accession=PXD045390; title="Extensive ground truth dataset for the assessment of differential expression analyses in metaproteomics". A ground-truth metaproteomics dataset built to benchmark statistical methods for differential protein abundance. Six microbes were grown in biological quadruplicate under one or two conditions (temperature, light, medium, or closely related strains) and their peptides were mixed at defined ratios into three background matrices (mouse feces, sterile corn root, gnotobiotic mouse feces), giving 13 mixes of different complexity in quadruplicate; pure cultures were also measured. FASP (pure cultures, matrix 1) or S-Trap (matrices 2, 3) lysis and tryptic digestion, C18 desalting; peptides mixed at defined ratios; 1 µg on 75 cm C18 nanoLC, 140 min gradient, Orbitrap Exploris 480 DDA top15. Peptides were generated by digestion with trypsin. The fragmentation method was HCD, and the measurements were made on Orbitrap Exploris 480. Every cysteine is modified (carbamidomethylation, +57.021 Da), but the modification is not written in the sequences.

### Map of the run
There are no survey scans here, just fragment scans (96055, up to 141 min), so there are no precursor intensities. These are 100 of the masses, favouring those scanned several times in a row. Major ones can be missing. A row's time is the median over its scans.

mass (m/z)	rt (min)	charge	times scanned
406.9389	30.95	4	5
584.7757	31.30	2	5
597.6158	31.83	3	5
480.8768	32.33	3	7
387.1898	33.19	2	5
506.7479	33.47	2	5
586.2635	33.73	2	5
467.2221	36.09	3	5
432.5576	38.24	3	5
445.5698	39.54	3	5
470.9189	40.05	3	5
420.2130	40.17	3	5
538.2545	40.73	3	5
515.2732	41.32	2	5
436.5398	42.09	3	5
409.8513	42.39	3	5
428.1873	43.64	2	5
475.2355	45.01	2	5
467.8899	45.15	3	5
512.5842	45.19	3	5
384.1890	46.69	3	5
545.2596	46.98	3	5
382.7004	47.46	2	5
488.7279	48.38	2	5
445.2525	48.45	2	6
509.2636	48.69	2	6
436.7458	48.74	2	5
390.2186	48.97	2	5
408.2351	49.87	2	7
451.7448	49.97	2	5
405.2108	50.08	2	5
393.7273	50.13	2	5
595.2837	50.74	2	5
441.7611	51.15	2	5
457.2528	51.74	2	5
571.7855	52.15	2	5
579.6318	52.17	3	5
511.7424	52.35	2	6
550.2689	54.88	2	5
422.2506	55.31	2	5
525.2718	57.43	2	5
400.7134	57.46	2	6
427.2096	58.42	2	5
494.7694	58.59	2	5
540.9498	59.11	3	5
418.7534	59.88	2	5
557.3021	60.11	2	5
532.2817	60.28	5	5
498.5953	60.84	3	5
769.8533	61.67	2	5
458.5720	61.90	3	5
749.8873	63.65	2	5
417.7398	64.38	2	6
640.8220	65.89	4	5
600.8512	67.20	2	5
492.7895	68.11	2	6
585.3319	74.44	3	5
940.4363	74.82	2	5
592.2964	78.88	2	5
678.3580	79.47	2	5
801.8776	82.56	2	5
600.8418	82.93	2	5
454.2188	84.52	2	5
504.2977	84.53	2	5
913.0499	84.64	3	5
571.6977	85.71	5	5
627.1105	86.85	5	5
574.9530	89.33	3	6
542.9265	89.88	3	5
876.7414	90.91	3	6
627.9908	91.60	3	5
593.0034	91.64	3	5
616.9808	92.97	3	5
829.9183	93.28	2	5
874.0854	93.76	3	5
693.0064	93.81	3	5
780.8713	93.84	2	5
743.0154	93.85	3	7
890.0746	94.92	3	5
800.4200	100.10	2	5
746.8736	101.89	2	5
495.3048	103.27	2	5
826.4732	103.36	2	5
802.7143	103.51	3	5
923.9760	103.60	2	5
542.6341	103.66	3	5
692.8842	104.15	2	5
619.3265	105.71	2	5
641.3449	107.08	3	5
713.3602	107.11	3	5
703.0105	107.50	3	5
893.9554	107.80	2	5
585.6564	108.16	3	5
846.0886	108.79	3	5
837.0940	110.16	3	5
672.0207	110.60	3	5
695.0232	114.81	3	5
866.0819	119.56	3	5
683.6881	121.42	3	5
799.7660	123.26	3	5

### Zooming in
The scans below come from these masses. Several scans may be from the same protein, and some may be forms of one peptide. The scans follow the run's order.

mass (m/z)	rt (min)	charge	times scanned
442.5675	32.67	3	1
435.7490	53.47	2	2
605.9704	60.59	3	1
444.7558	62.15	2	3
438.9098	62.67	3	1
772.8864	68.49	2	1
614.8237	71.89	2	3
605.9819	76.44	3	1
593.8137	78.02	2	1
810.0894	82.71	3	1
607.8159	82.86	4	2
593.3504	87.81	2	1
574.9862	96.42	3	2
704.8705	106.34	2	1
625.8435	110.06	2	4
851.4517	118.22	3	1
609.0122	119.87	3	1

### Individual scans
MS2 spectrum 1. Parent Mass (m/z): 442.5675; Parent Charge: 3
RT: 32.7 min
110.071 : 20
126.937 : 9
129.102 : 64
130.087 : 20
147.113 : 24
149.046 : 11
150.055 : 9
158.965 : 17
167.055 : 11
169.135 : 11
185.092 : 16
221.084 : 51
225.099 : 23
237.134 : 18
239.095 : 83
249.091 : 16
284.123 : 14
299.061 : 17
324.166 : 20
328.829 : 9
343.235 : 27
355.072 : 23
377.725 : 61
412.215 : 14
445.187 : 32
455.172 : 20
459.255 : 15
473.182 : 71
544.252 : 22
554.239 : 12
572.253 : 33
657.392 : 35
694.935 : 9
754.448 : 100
Peak assignments: 147.11 -> y1 +K; 343.24 -> y3 +PV; 657.39 -> y6 +GEK; 754.45 -> y7 +P; 377.73 -> y7²⁺; 249.09 -> b2 +TM(+15.99); 473.18 -> b4 +SH; 572.25 -> b5 +V; 129.10 -> y1-H2O; 130.09 -> y1-NH3; 185.09 -> b2-CH4SO; 455.17 -> b4-H2O; 554.24 -> b5-H2O; 445.19 -> a4; 544.25 -> a5; 225.10 -> internal SH; 237.13 -> internal HV; 284.12 -> internal PGE; 324.17 -> internal SHV; 110.07 -> imm H
Top hit: TM(+15.99)SHVPGEKPVK (confidence 99%)
Protein: Uncharacterized protein (GGI64_002220, A0A7Z0DXH4, Rhizobium leguminosarum)

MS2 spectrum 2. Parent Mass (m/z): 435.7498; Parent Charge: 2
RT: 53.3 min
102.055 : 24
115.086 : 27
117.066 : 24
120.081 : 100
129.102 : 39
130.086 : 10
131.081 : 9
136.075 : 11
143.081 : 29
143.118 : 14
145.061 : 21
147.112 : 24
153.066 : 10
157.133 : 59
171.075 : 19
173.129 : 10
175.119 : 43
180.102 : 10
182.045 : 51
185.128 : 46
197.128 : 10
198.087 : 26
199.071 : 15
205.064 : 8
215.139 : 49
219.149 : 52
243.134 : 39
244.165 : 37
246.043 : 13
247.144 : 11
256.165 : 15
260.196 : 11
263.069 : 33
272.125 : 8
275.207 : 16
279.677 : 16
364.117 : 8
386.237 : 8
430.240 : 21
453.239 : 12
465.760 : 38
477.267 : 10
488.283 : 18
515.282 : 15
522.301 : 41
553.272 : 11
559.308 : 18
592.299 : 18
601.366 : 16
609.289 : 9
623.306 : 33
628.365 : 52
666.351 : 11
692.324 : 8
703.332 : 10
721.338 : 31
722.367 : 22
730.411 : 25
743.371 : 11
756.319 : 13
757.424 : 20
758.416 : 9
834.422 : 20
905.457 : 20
Peak assignments: 147.11 -> y1 +K; 244.17 -> y2 +P; 386.24 -> y4 +AA; 515.28 -> y5 +E; 628.37 -> y6 +I; 243.13 -> b2 +LE; 129.10 -> y1-H2O; 130.09 -> y1-NH3; 215.14 -> a2; 102.06 -> imm E
Top hit: LEIEAAPK (confidence 95%)
Protein: DUF3830 family protein (pRL100064, Q1M870, Rhizobium johnstonii)

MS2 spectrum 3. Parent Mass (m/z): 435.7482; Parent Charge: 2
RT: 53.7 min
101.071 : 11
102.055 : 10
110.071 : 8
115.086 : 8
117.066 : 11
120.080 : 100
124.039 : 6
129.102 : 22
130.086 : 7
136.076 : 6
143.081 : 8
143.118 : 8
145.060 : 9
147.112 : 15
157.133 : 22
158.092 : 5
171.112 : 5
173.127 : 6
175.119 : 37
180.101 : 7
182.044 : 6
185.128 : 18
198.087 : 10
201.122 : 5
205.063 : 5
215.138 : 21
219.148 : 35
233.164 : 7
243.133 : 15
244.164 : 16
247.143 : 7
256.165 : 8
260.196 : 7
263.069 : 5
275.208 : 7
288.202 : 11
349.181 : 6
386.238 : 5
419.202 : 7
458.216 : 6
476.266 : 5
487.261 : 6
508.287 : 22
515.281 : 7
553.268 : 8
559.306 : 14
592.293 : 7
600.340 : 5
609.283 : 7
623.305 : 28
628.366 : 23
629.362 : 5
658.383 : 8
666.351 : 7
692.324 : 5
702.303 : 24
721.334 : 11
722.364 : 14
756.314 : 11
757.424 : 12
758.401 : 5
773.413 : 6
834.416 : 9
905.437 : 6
Same precursor as scan 2 and at about the same time. Shared peaks include scan 2's b2, y1, y2, y4, y5 and y6.
Peak assignments: 147.11 -> y1 +K; 244.16 -> y2 +P; 386.24 -> y4 +AA; 515.28 -> y5 +E; 628.37 -> y6 +I; 243.13 -> b2 +LE; 129.10 -> y1-H2O; 130.09 -> y1-NH3; 215.14 -> a2; 102.06 -> imm E
Top hit: LEIEAAPK (confidence 90%)
Protein: DUF3830 family protein (pRL100064, Q1M870, Rhizobium johnstonii)

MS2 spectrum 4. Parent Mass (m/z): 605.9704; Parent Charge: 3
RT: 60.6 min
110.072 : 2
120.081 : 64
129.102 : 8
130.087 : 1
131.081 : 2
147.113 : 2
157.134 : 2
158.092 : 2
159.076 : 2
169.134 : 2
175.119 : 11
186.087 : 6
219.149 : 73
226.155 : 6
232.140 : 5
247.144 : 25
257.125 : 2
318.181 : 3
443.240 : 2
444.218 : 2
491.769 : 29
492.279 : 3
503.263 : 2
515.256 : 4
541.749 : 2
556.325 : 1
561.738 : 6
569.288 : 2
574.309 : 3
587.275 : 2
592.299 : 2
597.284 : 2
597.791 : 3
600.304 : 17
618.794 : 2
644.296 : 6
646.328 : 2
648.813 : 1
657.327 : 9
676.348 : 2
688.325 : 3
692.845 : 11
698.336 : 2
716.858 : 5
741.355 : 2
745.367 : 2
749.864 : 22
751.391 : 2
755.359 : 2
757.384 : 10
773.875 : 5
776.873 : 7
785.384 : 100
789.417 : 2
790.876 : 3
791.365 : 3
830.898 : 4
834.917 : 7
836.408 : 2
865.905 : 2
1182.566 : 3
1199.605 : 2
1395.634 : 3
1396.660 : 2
Peak assignments: 175.12 -> y1 +R; 646.33 -> y5; 1199.61 -> y10; 600.30 -> y10²⁺; 657.33 -> y11²⁺ +N; 692.85 -> y12²⁺ +A; 749.86 -> y13²⁺ +N; 785.38 -> y14²⁺ +A; 834.92 -> y15²⁺ +V; 247.14 -> b2 +FV; 318.18 -> b3 +A; 503.26 -> b5 +NA; 158.09 -> y1-NH3; 1182.57 -> y10-NH3; 648.81 -> y11-NH3²⁺; 741.36 -> y13-NH3²⁺; 776.87 -> y14-NH3²⁺; 219.15 -> a2; 186.09 -> internal AN; 257.13 -> internal ANA; 120.08 -> imm F
Top hit: FVANANPEVVEAERDR (confidence 99%)
Protein: Valine--tRNA ligase (valS, Q1MHN6, Rhizobium johnstonii)

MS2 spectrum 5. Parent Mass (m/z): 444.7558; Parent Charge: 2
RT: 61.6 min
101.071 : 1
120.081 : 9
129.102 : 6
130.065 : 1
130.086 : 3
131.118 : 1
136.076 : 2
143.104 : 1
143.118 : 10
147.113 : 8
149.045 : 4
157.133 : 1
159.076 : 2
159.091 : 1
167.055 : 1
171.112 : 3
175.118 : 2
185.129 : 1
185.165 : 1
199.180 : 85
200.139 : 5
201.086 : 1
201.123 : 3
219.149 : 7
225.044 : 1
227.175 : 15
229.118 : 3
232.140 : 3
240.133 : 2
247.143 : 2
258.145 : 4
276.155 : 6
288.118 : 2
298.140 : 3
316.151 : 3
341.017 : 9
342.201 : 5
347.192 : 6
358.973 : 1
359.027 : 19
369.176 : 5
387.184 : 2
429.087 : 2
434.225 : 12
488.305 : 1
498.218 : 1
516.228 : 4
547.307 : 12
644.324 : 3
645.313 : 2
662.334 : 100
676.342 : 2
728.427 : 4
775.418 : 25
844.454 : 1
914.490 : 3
Peak assignments: 147.11 -> y1 +K; 276.16 -> y2 +E; 347.19 -> y3 +A; 434.23 -> y4 +S; 547.31 -> y5 +L; 662.33 -> y6 +D; 775.42 -> y7 +I; 227.18 -> b2 +LI; 342.20 -> b3 +D; 129.10 -> y1-H2O; 130.09 -> y1-NH3; 258.15 -> y2-H2O; 644.32 -> y6-H2O; 645.31 -> y6-NH3; 199.18 -> a2; 159.08 -> internal SA; 201.09 -> internal AE; 201.12 -> internal LS; 229.12 -> internal ID; 288.12 -> internal SAE; 298.14 -> internal DLS-H2O; 316.15 -> internal DLS; 387.18 -> internal DLSA
Top hit: LIDLSAEK (confidence 99%)
Protein: Valine--tRNA ligase (valS, Q1MHN6, Rhizobium johnstonii)

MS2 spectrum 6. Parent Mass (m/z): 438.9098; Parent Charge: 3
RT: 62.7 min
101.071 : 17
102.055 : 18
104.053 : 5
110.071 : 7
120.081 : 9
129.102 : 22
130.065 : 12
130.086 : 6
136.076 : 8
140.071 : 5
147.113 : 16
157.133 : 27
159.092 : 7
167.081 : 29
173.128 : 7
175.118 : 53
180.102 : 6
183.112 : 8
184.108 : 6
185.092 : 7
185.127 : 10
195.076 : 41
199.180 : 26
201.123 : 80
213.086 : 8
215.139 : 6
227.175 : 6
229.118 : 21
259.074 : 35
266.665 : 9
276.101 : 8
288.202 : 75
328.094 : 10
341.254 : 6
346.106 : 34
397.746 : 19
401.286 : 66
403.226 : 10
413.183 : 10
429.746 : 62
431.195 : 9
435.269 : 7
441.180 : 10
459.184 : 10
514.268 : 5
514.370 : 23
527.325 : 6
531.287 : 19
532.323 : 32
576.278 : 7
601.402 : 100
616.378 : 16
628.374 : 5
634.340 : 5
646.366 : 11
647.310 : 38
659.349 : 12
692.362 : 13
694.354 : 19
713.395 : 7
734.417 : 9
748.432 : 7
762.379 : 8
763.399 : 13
Peak assignments: 175.12 -> y1 +R; 288.20 -> y2 +I; 403.23 -> y3 +D; 531.29 -> y4 +Q; 659.35 -> y6 +GA; 341.25 -> b3 +KVL; 527.33 -> b4 +W; 713.40 -> b6 +EG; 514.27 -> b9²⁺ +AQD; 101.07 -> imm Q; 102.06 -> imm E; 159.09 -> imm W
Top hit: KVLWEGAQDIR (confidence 98%)
Protein: DUF3830 family protein (pRL100064, Q1M870, Rhizobium johnstonii)

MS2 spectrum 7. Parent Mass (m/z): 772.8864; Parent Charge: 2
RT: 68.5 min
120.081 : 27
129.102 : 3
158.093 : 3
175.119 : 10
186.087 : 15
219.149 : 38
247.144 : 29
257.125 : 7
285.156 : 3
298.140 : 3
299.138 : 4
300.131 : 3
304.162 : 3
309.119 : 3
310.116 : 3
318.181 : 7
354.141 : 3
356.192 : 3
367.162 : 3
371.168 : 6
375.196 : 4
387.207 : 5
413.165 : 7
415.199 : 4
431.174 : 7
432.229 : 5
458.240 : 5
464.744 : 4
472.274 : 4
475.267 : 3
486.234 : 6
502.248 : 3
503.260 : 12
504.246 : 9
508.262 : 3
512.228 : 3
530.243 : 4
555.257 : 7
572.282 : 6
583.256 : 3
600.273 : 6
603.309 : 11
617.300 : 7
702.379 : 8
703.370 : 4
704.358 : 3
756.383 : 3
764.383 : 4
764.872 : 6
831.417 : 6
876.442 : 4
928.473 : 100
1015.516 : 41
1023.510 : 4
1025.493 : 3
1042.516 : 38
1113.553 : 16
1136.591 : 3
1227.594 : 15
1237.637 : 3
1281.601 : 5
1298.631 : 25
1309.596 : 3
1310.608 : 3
Compared with scan 4, this peptide measures about 271.13 Da lighter. Shared peaks include that scan's b2, b3, b5 and y1. Shifted by that mass, divided by the ion's charge: scan 4's y5 to 375.20 (y3 here), y10 to 928.47 (y8 here), y10²⁺ to 464.74 (y8²⁺ here).
Peak assignments: 175.12 -> y1 +R; 304.16 -> y2 +E; 375.20 -> y3 +A; 504.25 -> y4 +E; 603.31 -> y5 +V; 702.38 -> y6 +V; 831.42 -> y7 +E; 928.47 -> y8 +P; 464.74 -> y8²⁺; 1042.52 -> y9 +N; 1113.55 -> y10 +A; 1227.59 -> y11 +N; 1298.63 -> y12 +A; 247.14 -> b2 +FV; 318.18 -> b3 +A; 432.23 -> b4 +N; 503.26 -> b5 +A; 617.30 -> b6 +N; 158.09 -> y1-NH3; 1025.49 -> y9-NH3; 1281.60 -> y12-NH3; 415.20 -> b4-NH3; 486.23 -> b5-NH3; 600.27 -> b6-NH3; 219.15 -> a2; 475.27 -> a5; 764.38 -> prec-NH3²⁺; 186.09 -> internal AN; 257.13 -> internal ANA; 285.16 -> internal VAN; 300.13 -> internal NAN; 356.19 -> internal VANA; 371.17 -> internal ANAN; 120.08 -> imm F
Top hit: FVANANPEVVEAER (confidence 99%)
Protein: Valine--tRNA ligase (valS, Q1MHN6, Rhizobium johnstonii)

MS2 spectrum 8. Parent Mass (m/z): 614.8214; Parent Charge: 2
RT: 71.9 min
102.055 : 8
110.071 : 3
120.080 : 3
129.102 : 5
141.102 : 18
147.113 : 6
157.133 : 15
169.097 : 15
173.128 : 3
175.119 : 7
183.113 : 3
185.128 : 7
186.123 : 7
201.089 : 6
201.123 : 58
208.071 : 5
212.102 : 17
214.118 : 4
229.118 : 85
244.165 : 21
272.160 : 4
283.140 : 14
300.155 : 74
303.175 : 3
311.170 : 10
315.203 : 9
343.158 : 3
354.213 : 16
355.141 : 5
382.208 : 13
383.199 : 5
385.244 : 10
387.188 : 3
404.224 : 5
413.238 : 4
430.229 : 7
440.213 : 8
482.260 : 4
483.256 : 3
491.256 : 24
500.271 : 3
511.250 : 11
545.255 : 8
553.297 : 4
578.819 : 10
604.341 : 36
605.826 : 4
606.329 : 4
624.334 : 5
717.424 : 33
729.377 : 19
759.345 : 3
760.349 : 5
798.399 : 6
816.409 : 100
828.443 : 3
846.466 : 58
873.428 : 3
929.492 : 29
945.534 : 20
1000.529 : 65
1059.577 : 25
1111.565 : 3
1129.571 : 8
Peak assignments: 147.11 -> y1 +K; 244.17 -> y2 +P; 315.20 -> y3 +A; 430.23 -> y4 +D; 545.26 -> y5 +D; 729.38 -> y7 +LA; 816.41 -> y8 +S; 929.49 -> y9 +I; 1000.53 -> y10 +A; 1129.57 -> y11 +E; 229.12 -> b2 +VE; 300.16 -> b3 +A; 413.24 -> b4 +I; 500.27 -> b5 +S; 129.10 -> y1-H2O; 798.40 -> y8-H2O; 1111.57 -> y11-H2O; 482.26 -> b5-H2O; 201.12 -> a2; 272.16 -> a3; 385.24 -> a4; 141.10 -> internal AP-CO; 157.13 -> internal AI-CO; 169.10 -> internal AP; 185.13 -> internal AI; 201.09 -> internal EA; 387.19 -> internal SLAD; 102.06 -> imm E
Top hit: VEAISLADDAPK (confidence 99%)
Protein: Valine--tRNA ligase (valS, Q1MHN6, Rhizobium johnstonii)

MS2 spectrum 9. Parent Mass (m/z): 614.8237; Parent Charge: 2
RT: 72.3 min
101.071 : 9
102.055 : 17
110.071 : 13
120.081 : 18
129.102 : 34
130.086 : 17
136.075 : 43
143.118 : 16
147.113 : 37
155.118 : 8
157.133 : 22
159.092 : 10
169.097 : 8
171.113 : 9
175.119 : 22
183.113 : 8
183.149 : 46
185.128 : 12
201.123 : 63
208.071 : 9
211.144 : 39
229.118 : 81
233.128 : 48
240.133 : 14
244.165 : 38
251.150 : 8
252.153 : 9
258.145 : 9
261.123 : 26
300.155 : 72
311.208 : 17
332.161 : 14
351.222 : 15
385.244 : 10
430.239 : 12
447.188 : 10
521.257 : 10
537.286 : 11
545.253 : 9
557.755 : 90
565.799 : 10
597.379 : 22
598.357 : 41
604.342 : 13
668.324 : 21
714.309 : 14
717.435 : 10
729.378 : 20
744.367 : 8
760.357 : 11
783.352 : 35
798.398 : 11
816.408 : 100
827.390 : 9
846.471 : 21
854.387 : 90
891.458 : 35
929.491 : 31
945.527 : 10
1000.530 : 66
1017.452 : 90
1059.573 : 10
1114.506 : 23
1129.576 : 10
The same precursor as scan 8 and at about the same time. The peaks in common include that scan's y1, y2, y5, y7, y8, y9, y10 and y11.
Peak assignments: 147.11 -> y1 +K; 244.17 -> y2 +P; 545.25 -> y5 +DDA; 729.38 -> y7 +LA; 816.41 -> y8 +S; 929.49 -> y9 +I; 1000.53 -> y10 +A; 1129.58 -> y11 +E; 229.12 -> b2 +VE; 300.16 -> b3 +A; 129.10 -> y1-H2O; 130.09 -> y1-NH3; 798.40 -> y8-H2O; 201.12 -> a2; 385.24 -> internal AISL; 102.06 -> imm E
Top hit: VEAISLADDAPK (confidence 99%)
Protein: Valine--tRNA ligase (valS, Q1MHN6, Rhizobium johnstonii)
Another precursor seems to contribute: LPYADFSSAEK/2 at m/z 614.30, with 211.14 -> b2; 521.26 -> y5; 668.32 -> y6; 783.35 -> y7; 854.39 -> y8; 1017.45 -> y9; 1114.51 -> y10

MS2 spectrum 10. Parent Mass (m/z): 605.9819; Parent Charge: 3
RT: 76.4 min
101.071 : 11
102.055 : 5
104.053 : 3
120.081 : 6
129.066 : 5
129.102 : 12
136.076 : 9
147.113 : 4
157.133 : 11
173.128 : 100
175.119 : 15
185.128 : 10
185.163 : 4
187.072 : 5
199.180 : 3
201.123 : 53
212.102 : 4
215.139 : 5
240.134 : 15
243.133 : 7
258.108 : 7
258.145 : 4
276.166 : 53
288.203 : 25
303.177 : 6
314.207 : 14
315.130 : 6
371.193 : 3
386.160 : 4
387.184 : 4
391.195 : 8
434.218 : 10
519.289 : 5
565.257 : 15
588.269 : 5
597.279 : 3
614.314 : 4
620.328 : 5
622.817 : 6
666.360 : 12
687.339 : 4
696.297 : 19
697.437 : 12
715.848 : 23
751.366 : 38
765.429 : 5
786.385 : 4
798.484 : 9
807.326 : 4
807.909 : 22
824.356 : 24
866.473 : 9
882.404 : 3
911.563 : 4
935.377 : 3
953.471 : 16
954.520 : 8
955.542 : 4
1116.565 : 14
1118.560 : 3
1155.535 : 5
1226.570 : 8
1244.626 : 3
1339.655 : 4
Peak assignments: -
Top hit: no confident match
Seems to contain ions of: SIIAGEQYSTVFKDTR/3 at m/z 605.65, with 175.12 -> y1; 201.12 -> b2; 276.17 -> y2; 314.21 -> b3; 391.20 -> y3; 519.29 -> y4; 666.36 -> y5; 765.43 -> y6; 866.47 -> y7; 1116.57 -> y9; 1244.63 -> y10

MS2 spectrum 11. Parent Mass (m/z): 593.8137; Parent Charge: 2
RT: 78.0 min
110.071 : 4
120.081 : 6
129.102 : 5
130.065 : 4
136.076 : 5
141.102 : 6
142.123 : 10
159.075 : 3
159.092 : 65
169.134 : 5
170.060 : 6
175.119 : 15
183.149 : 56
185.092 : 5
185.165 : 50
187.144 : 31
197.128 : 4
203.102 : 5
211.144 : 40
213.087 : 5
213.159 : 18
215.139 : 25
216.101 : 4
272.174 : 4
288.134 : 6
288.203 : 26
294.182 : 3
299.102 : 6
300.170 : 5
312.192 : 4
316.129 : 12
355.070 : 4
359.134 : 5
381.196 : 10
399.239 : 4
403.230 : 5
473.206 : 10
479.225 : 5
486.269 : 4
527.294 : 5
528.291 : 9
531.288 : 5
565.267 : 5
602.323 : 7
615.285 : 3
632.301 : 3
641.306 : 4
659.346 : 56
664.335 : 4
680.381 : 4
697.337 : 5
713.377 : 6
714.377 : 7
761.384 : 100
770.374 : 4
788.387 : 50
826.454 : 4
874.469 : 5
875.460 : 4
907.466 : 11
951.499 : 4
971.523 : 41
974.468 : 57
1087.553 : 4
Compared with scan 6, the neutral mass is about 128.09 Da lighter. Recurring here: that scan's y1, y2, y3, y4 and y6. Shifted by that mass: that scan's b3 to 213.16 (b2 here), b4 to 399.24 (b3 here).
Peak assignments: 175.12 -> y1 +R; 288.20 -> y2 +I; 403.23 -> y3 +D; 531.29 -> y4 +Q; 602.32 -> y5 +A; 659.35 -> y6 +G; 788.39 -> y7 +E; 974.47 -> y8 +W; 1087.55 -> y9 +L; 213.16 -> b2 +VL; 399.24 -> b3 +W; 770.37 -> y7-H2O; 479.23 -> y8-NH3²⁺; 185.17 -> a2; 272.17 -> internal LW-CO; 288.13 -> internal WE-CO; 300.17 -> internal LW; 316.13 -> internal WE; 159.09 -> imm W
Top hit: VLWEGAQDIR (confidence 99%)
Protein: DUF3830 family protein (pRL100064, Q1M870, Rhizobium johnstonii)

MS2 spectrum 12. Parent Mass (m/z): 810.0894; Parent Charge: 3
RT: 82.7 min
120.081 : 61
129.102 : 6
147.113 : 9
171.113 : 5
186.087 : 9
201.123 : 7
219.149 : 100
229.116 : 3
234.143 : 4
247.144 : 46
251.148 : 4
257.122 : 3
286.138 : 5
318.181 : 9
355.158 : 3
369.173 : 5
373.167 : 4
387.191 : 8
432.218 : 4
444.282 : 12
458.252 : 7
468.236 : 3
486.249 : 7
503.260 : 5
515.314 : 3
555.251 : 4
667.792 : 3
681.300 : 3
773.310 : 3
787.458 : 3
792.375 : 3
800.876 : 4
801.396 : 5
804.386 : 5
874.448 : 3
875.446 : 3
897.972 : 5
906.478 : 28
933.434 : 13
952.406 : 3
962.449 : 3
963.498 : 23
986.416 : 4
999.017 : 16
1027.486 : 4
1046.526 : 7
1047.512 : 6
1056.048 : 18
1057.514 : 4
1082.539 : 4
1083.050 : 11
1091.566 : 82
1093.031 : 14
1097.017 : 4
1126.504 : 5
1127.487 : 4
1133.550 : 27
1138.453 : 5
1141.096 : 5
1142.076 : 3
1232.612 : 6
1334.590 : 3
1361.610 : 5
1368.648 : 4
Relative to scan 4, this peptide measures about 612.36 Da heavier. Recurring here: that scan's b2, b3 and b5. Moved by the same mass, divided by the ion's charge: that scan's y10²⁺ to 906.48 (y15²⁺ here), y11²⁺ to 963.50 (y16²⁺ here), y12²⁺ to 999.02 (y17²⁺ here), y13²⁺ to 1056.05 (y18²⁺ here), y14²⁺ to 1091.57 (y19²⁺ here).
Peak assignments: 147.11 -> y1 +K; 906.48 -> y15²⁺; 963.50 -> y16²⁺ +N; 999.02 -> y17²⁺ +A; 1056.05 -> y18²⁺ +N; 1091.57 -> y19²⁺ +A; 1141.10 -> y20²⁺ +V; 247.14 -> b2 +FV; 318.18 -> b3 +A; 503.26 -> b5 +NA; 129.10 -> y1-H2O; 897.97 -> y15-NH3²⁺; 1083.05 -> y19-NH3²⁺; 219.15 -> a2; 186.09 -> internal AN; 201.12 -> internal EV-CO; 229.12 -> internal EV; 257.12 -> internal ANA; 120.08 -> imm F
Top hit: FVANANPEVVEAERDRLEELK (confidence 90%)
Protein: Valine--tRNA ligase (valS, Q1MHN6, Rhizobium johnstonii)
Another precursor seems to contribute: IGDTVSIEECAPISK/2 at m/z 809.90, with 171.11 -> b2; 234.14 -> y2; 286.14 -> b3; 444.28 -> y4; 515.31 -> y5; 804.39 -> y7; 933.43 -> y8; 1133.55 -> y10; 1232.61 -> y11

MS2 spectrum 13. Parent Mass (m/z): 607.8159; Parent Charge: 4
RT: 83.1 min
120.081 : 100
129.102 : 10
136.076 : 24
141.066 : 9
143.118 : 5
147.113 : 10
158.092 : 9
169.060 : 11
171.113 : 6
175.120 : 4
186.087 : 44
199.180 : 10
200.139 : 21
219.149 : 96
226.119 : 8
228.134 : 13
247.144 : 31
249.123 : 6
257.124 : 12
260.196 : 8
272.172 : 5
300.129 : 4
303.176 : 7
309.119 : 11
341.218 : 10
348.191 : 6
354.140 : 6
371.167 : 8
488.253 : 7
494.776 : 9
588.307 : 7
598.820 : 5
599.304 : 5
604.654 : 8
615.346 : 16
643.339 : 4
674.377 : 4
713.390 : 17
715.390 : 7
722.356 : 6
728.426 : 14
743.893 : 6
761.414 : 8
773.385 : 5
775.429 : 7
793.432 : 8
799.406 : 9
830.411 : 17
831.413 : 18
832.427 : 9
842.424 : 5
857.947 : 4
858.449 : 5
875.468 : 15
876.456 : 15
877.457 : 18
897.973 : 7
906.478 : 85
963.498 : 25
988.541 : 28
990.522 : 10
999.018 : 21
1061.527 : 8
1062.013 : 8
Same neutral mass as scan 12, in a different charge state and at about the same time. Shared peaks include scan 12's b2, y1, y15²⁺, y16²⁺ and y17²⁺.
Peak assignments: 147.11 -> y1 +K; 260.20 -> y2 +L; 743.89 -> y12²⁺; 793.43 -> y13²⁺ +V; 857.95 -> y14²⁺ +E; 906.48 -> y15²⁺ +P; 604.65 -> y15³⁺; 963.50 -> y16²⁺ +N; 999.02 -> y17²⁺ +A; 247.14 -> b2 +FV; 129.10 -> y1-H2O; 897.97 -> y15-NH3²⁺; 219.15 -> a2; 143.12 -> internal VA-CO; 158.09 -> internal AN-CO; 171.11 -> internal VA; 186.09 -> internal AN; 257.12 -> internal ANA; 300.13 -> internal NAN; 371.17 -> internal ANAN; 120.08 -> imm F; 858.45 -> y14²⁺ M+1
Top hit: FVANANPEVVEAERDRLEELK (confidence 90%)
Protein: Valine--tRNA ligase (valS, Q1MHN6, Rhizobium johnstonii)
Another precursor seems to contribute: RALSVADYLGGQGIDQR/3 at m/z 606.99, with 175.12 -> y1; 303.18 -> y2; 588.31 -> y5; 713.39 -> b7; 773.39 -> y7; 830.41 -> y8; 876.46 -> b8

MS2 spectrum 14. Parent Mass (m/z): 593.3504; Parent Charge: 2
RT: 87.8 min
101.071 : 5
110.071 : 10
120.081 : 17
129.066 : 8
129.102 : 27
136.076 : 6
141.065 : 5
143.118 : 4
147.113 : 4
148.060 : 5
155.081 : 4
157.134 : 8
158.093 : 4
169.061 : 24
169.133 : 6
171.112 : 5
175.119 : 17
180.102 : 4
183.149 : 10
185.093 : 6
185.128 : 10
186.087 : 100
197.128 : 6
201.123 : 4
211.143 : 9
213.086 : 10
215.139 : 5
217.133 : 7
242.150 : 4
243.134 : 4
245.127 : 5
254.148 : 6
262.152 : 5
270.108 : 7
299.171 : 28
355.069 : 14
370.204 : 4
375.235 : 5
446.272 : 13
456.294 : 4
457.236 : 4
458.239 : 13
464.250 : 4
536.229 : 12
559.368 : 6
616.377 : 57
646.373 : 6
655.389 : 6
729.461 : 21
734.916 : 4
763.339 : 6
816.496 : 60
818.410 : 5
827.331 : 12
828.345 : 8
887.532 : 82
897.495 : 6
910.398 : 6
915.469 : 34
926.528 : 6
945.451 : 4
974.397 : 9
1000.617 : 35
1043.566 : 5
Peak assignments: 175.12 -> y1 +R; 262.15 -> y2 +S; 375.24 -> y3 +L; 446.27 -> y4 +A; 616.38 -> y6 +GI; 729.46 -> y7 +L; 816.50 -> y8 +S; 887.53 -> y9 +A; 1000.62 -> y10 +I; 186.09 -> b2 +GQ; 299.17 -> b3 +I; 370.20 -> b4 +A; 457.24 -> b5 +S; 245.13 -> y2-NH3; 169.06 -> b2-NH3; 158.09 -> a2; 143.12 -> internal LG-CO; 157.13 -> internal IA-CO; 171.11 -> internal LG; 185.13 -> internal IA; 201.12 -> internal SL; 242.15 -> internal QI; 101.07 -> imm Q
Top hit: GQIASLGIALSR (confidence 99%)
Protein: Valine--tRNA ligase (valS, Q1MHN6, Rhizobium johnstonii)

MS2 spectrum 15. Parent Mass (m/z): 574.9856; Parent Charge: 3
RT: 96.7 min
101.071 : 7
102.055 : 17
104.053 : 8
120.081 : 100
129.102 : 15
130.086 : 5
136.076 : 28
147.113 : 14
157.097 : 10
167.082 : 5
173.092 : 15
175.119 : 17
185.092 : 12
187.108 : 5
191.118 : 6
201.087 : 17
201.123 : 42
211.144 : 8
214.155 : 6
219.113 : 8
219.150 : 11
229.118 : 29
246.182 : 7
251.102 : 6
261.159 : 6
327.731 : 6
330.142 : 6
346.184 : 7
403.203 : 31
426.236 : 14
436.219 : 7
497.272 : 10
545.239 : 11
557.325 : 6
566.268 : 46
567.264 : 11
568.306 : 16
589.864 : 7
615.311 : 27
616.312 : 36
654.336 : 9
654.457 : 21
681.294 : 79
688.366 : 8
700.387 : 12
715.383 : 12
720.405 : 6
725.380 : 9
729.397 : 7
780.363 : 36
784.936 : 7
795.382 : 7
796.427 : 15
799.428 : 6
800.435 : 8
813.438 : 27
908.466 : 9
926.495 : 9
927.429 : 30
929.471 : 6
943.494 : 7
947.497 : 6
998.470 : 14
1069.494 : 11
Peak assignments: 147.11 -> y1 +K; 246.18 -> y2 +V; 654.46 -> y6; 327.73 -> y6²⁺; 589.86 -> y12²⁺; 201.09 -> b2 +AE; 545.24 -> b5 +MNV; 998.47 -> b10; 1069.49 -> b11 +A; 129.10 -> y1-H2O; 130.09 -> y1-NH3; 173.09 -> a2; 102.06 -> imm E; 104.05 -> imm M
Top hit: AEMNVPPSATAPLVVVK (confidence 90%)
Protein: Valine--tRNA ligase (valS, Q1MHN6, Rhizobium johnstonii)
Another precursor seems to contribute: VEPSLQAAFVDYGGNR/3 at m/z 574.95, with 175.12 -> y1; 229.12 -> b2; 346.18 -> y3; 403.20 -> y4; 566.27 -> y5; 681.29 -> y6; 725.38 -> b7; 780.36 -> y7; 927.43 -> y8; 943.49 -> b9

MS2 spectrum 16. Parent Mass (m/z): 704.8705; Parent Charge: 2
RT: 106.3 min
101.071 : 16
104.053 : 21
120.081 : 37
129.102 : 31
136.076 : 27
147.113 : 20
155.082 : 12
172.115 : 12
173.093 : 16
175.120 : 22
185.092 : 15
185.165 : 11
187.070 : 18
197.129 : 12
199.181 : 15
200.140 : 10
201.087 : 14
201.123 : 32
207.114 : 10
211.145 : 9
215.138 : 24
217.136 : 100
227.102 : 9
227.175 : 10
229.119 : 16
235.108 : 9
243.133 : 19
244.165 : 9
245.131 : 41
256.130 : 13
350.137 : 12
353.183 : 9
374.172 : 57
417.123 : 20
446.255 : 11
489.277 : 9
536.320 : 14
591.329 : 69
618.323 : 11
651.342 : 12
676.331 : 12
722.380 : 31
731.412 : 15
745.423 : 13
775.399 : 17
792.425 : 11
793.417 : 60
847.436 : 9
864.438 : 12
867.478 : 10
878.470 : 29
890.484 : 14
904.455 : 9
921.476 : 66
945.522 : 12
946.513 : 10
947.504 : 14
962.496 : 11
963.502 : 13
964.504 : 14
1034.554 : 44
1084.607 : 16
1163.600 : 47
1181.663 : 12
Peak assignments: 175.12 -> y1 +R; 536.32 -> y4 +LTF; 651.34 -> y5 +D; 722.38 -> y6 +A; 793.42 -> y7 +A; 921.48 -> y8 +Q; 1034.55 -> y9 +I; 1163.60 -> y10 +E; 245.13 -> b2 +MI; 374.17 -> b3 +E; 353.18 -> y6-NH3²⁺; 775.40 -> y7-H2O; 904.46 -> y8-NH3; 217.14 -> a2; 187.07 -> internal AD; 197.13 -> internal LT-H2O; 201.12 -> internal DL-CO; 215.14 -> internal LT; 229.12 -> internal DL; 243.13 -> internal IE; 101.07 -> imm Q; 104.05 -> imm M; 120.08 -> imm F
Top hit: MIEIQAADLTFR as its M+1 isotope (confidence 99%)
Protein: DUF3830 family protein (pRL100064, Q1M870, Rhizobium johnstonii)

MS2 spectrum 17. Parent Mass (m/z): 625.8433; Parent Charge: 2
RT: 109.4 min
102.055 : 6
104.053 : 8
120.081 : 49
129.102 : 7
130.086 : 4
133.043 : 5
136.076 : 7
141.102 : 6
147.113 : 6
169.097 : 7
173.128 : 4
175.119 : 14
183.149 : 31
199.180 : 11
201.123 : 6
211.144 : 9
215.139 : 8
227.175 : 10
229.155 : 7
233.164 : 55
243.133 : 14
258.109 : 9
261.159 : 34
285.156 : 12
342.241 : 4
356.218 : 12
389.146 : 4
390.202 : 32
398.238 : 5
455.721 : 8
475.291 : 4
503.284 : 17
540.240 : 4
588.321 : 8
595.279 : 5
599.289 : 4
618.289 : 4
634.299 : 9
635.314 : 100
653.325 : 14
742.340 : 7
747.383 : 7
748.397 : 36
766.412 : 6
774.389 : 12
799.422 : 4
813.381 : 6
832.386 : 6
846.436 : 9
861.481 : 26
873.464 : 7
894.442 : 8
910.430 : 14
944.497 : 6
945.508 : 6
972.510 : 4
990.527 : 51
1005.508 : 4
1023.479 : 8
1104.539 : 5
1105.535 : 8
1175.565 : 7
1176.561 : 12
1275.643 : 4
Peak assignments: 175.12 -> y1 +R; 635.31 -> y5; 748.40 -> y6 +L; 861.48 -> y7 +L; 990.53 -> y8 +E; 261.16 -> b2 +FL; 390.20 -> b3 +E; 503.28 -> b4 +L; 618.29 -> y5-NH3; 972.51 -> y8-H2O; 233.16 -> a2; 475.29 -> a4; 183.15 -> internal LP-CO; 199.18 -> internal LL-CO; 211.14 -> internal LP; 215.14 -> internal LE-CO; 227.18 -> internal LL; 243.13 -> internal LE; 356.22 -> internal LEL; 102.06 -> imm E; 120.08 -> imm F; 136.08 -> imm Y
Top hit: FLELLPYAER (confidence 99%)
Protein: DUF3830 family protein (pRL100064, Q1M870, Rhizobium johnstonii)
Another precursor seems to contribute: APDAANLIVTPAFSDM(+15.99)VK/3 at m/z 625.99, with 147.11 -> y1; 169.10 -> b2; 540.24 -> b6; 595.28 -> y5; 653.33 -> b7; 742.34 -> y6; 766.41 -> b8; 813.38 -> y7; 910.43 -> y8

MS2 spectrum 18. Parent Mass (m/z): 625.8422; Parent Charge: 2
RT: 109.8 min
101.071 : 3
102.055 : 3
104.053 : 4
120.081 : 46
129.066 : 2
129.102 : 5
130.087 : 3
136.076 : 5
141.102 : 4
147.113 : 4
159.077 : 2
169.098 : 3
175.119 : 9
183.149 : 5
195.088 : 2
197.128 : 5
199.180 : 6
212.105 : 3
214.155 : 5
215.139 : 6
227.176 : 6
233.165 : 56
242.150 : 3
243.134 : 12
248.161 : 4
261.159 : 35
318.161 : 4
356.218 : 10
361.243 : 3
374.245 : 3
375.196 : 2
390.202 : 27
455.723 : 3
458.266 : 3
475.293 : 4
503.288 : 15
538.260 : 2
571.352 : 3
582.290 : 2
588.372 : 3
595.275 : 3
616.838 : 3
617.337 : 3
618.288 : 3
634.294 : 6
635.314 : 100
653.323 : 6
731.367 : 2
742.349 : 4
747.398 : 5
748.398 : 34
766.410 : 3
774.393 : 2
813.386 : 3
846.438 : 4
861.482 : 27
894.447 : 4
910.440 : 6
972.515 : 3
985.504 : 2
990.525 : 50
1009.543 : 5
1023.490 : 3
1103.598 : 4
Same precursor as scan 17 and at about the same time. Shared peaks include that scan's b2, b3, b4, y1, y5, y6, y7 and y8.
Peak assignments: 175.12 -> y1 +R; 375.20 -> y3 +AE; 538.26 -> y4 +Y; 635.31 -> y5 +P; 318.16 -> y5²⁺; 748.40 -> y6 +L; 861.48 -> y7 +L; 990.53 -> y8 +E; 261.16 -> b2 +FL; 390.20 -> b3 +E; 503.29 -> b4 +L; 618.29 -> y5-NH3; 731.37 -> y6-NH3; 972.52 -> y8-H2O; 233.17 -> a2; 475.29 -> a4; 616.84 -> prec-H2O²⁺; 199.18 -> internal LL-CO; 215.14 -> internal LE-CO; 227.18 -> internal LL; 243.13 -> internal LE; 356.22 -> internal LEL; 102.06 -> imm E; 120.08 -> imm F; 136.08 -> imm Y; 617.34 -> prec-H2O²⁺ M+1
Top hit: FLELLPYAER (confidence 99%)
Protein: DUF3830 family protein (pRL100064, Q1M870, Rhizobium johnstonii)
Another precursor seems to contribute: APDAANLIVTPAFSDM(+15.99)VK/3 at m/z 625.99, with 147.11 -> y1; 169.10 -> b2; 595.28 -> y5; 653.32 -> b7; 766.41 -> b8; 813.39 -> y7

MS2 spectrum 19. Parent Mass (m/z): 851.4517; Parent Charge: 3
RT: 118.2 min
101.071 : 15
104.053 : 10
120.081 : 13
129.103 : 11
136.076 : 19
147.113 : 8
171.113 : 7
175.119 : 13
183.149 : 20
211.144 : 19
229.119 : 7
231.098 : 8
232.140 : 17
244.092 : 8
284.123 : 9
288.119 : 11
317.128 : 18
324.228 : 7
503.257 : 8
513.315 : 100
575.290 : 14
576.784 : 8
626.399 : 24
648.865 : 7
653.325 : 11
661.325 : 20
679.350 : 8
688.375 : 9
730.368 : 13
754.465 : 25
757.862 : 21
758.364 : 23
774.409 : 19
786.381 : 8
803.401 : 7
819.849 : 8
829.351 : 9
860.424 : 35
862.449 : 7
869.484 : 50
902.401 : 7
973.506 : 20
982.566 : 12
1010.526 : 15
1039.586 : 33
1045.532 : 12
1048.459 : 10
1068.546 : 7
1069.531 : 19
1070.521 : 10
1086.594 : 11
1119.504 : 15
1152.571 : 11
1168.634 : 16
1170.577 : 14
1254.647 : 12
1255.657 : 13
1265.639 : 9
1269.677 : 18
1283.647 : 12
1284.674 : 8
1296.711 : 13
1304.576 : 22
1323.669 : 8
Peak assignments: 175.12 -> y1 +R; 232.14 -> y2 +G; 513.32 -> y5 +PAL; 626.40 -> y6 +L; 754.47 -> y7 +Q; 869.48 -> y8 +D; 982.57 -> y9 +L; 1039.59 -> y10 +G; 1168.63 -> y11 +E; 1269.68 -> y12 +T; 317.13 -> b3 +MGQ; 1069.53 -> b10; 1170.58 -> b11 +T; 1283.65 -> b12 +I; 1152.57 -> b11-H2O; 576.78 -> b11-H2O²⁺; 1265.64 -> b12-H2O; 1255.66 -> a12; 171.11 -> internal GL; 183.15 -> internal LP-CO; 211.14 -> internal LP; 229.12 -> internal LD; 231.10 -> internal TE; 244.09 -> internal DQ; 288.12 -> internal TEG; 101.07 -> imm Q; 104.05 -> imm M; 120.08 -> imm F
Top hit: MGQLAGNHFLTITEGLDQLPALGR (confidence 99%)
Protein: DUF3830 family protein (pRL100064, Q1M870, Rhizobium johnstonii)
Another precursor seems to contribute: SKPNNSTAPLPFPILIGDIGGTNAR/3 at m/z 850.79, with 575.29 -> y6; 688.38 -> y7; 803.40 -> y8; 860.42 -> y9; 973.51 -> y10; 1010.53 -> b10; 1086.59 -> y11; 1254.65 -> b12

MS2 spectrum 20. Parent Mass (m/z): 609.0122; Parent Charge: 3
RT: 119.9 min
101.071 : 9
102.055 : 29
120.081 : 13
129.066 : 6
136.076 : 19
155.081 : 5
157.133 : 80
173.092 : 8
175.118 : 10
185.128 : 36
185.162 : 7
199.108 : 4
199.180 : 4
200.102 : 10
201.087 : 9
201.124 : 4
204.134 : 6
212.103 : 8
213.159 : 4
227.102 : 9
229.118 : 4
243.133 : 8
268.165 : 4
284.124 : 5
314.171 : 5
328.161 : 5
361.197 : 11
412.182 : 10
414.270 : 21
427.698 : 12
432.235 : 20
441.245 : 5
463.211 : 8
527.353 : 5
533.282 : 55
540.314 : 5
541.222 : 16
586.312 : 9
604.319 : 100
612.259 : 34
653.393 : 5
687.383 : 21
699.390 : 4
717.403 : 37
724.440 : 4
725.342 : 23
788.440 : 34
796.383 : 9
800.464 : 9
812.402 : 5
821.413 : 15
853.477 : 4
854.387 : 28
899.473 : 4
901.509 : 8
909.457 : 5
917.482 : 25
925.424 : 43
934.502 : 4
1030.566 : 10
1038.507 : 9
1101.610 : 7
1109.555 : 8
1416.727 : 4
Peak assignments: 204.13 -> y2 +GK; 414.27 -> y4 +PL; 527.35 -> y5 +L; 687.38 -> y6 +C; 800.46 -> y7 +I; 901.51 -> y8 +T; 1101.61 -> y10 +EA; 129.07 -> b2 +GA; 200.10 -> b3 +A; 328.16 -> b4 +Q; 441.25 -> b5 +I; 540.31 -> b6 +V; 653.39 -> b7 +I; 724.44 -> b8 +A; 853.48 -> b9 +E; 101.07 -> a2; 102.06 -> imm E
Top hit: GAAQIVIAEATICLPLGK (confidence 90%)
Protein: Valine--tRNA ligase (valS, Q1MHN6, Rhizobium johnstonii)
Another precursor seems to contribute: AIPEGQEALEAIATAWR/3 at m/z 609.32, with 175.12 -> y1; 185.13 -> b2; 361.20 -> y2; 432.24 -> y3; 533.28 -> y4; 604.32 -> y5; 717.40 -> y6; 725.34 -> b7; 788.44 -> y7; 796.38 -> b8; 917.48 -> y8; 1030.57 -> y9; 1038.51 -> b10

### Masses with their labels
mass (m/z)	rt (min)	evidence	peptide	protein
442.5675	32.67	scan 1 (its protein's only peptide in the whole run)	TM(+15.99)SHVPGEKPVK	Uncharacterized protein (A0A7Z0DXH4) (rests on one peptide)
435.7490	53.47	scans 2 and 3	LEIEAAPK	DUF3830 family protein (Q1M870)
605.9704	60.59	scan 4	FVANANPEVVEAERDR	valS
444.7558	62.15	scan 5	LIDLSAEK	valS
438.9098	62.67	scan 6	KVLWEGAQDIR	DUF3830 family protein (Q1M870)
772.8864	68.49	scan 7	FVANANPEVVEAER	valS
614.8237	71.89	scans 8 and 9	VEAISLADDAPK	valS
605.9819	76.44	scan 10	unknown	-
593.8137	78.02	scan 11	VLWEGAQDIR	DUF3830 family protein (Q1M870)
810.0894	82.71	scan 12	FVANANPEVVEAERDRLEELK	valS
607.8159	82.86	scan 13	FVANANPEVVEAERDRLEELK	valS
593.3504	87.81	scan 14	GQIASLGIALSR	valS
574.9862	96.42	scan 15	AEMNVPPSATAPLVVVK	valS
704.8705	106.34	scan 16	MIEIQAADLTFR as its M+1 isotope	DUF3830 family protein (Q1M870)
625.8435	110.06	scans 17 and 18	FLELLPYAER	DUF3830 family protein (Q1M870)
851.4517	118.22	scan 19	MGQLAGNHFLTITEGLDQLPALGR	DUF3830 family protein (Q1M870)
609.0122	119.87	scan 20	GAAQIVIAEATICLPLGK	valS

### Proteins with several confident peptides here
- Scans 2, 3, 6, 11, 16, 17, 18 and 19: 6 peptides of DUF3830 family protein (pRL100064, Q1M870, Rhizobium johnstonii). These scans cover residues 1-12, 15-22, 27-36 and 97-131 of its 135 residues.
- Scans 4, 5, 7, 8, 9, 12, 13, 14, 15 and 20: 8 peptides of Valine--tRNA ligase (valS, Q1MHN6, Rhizobium johnstonii). These scans cover residues 809-825, 847-884 and 910-942 of its 947 residues.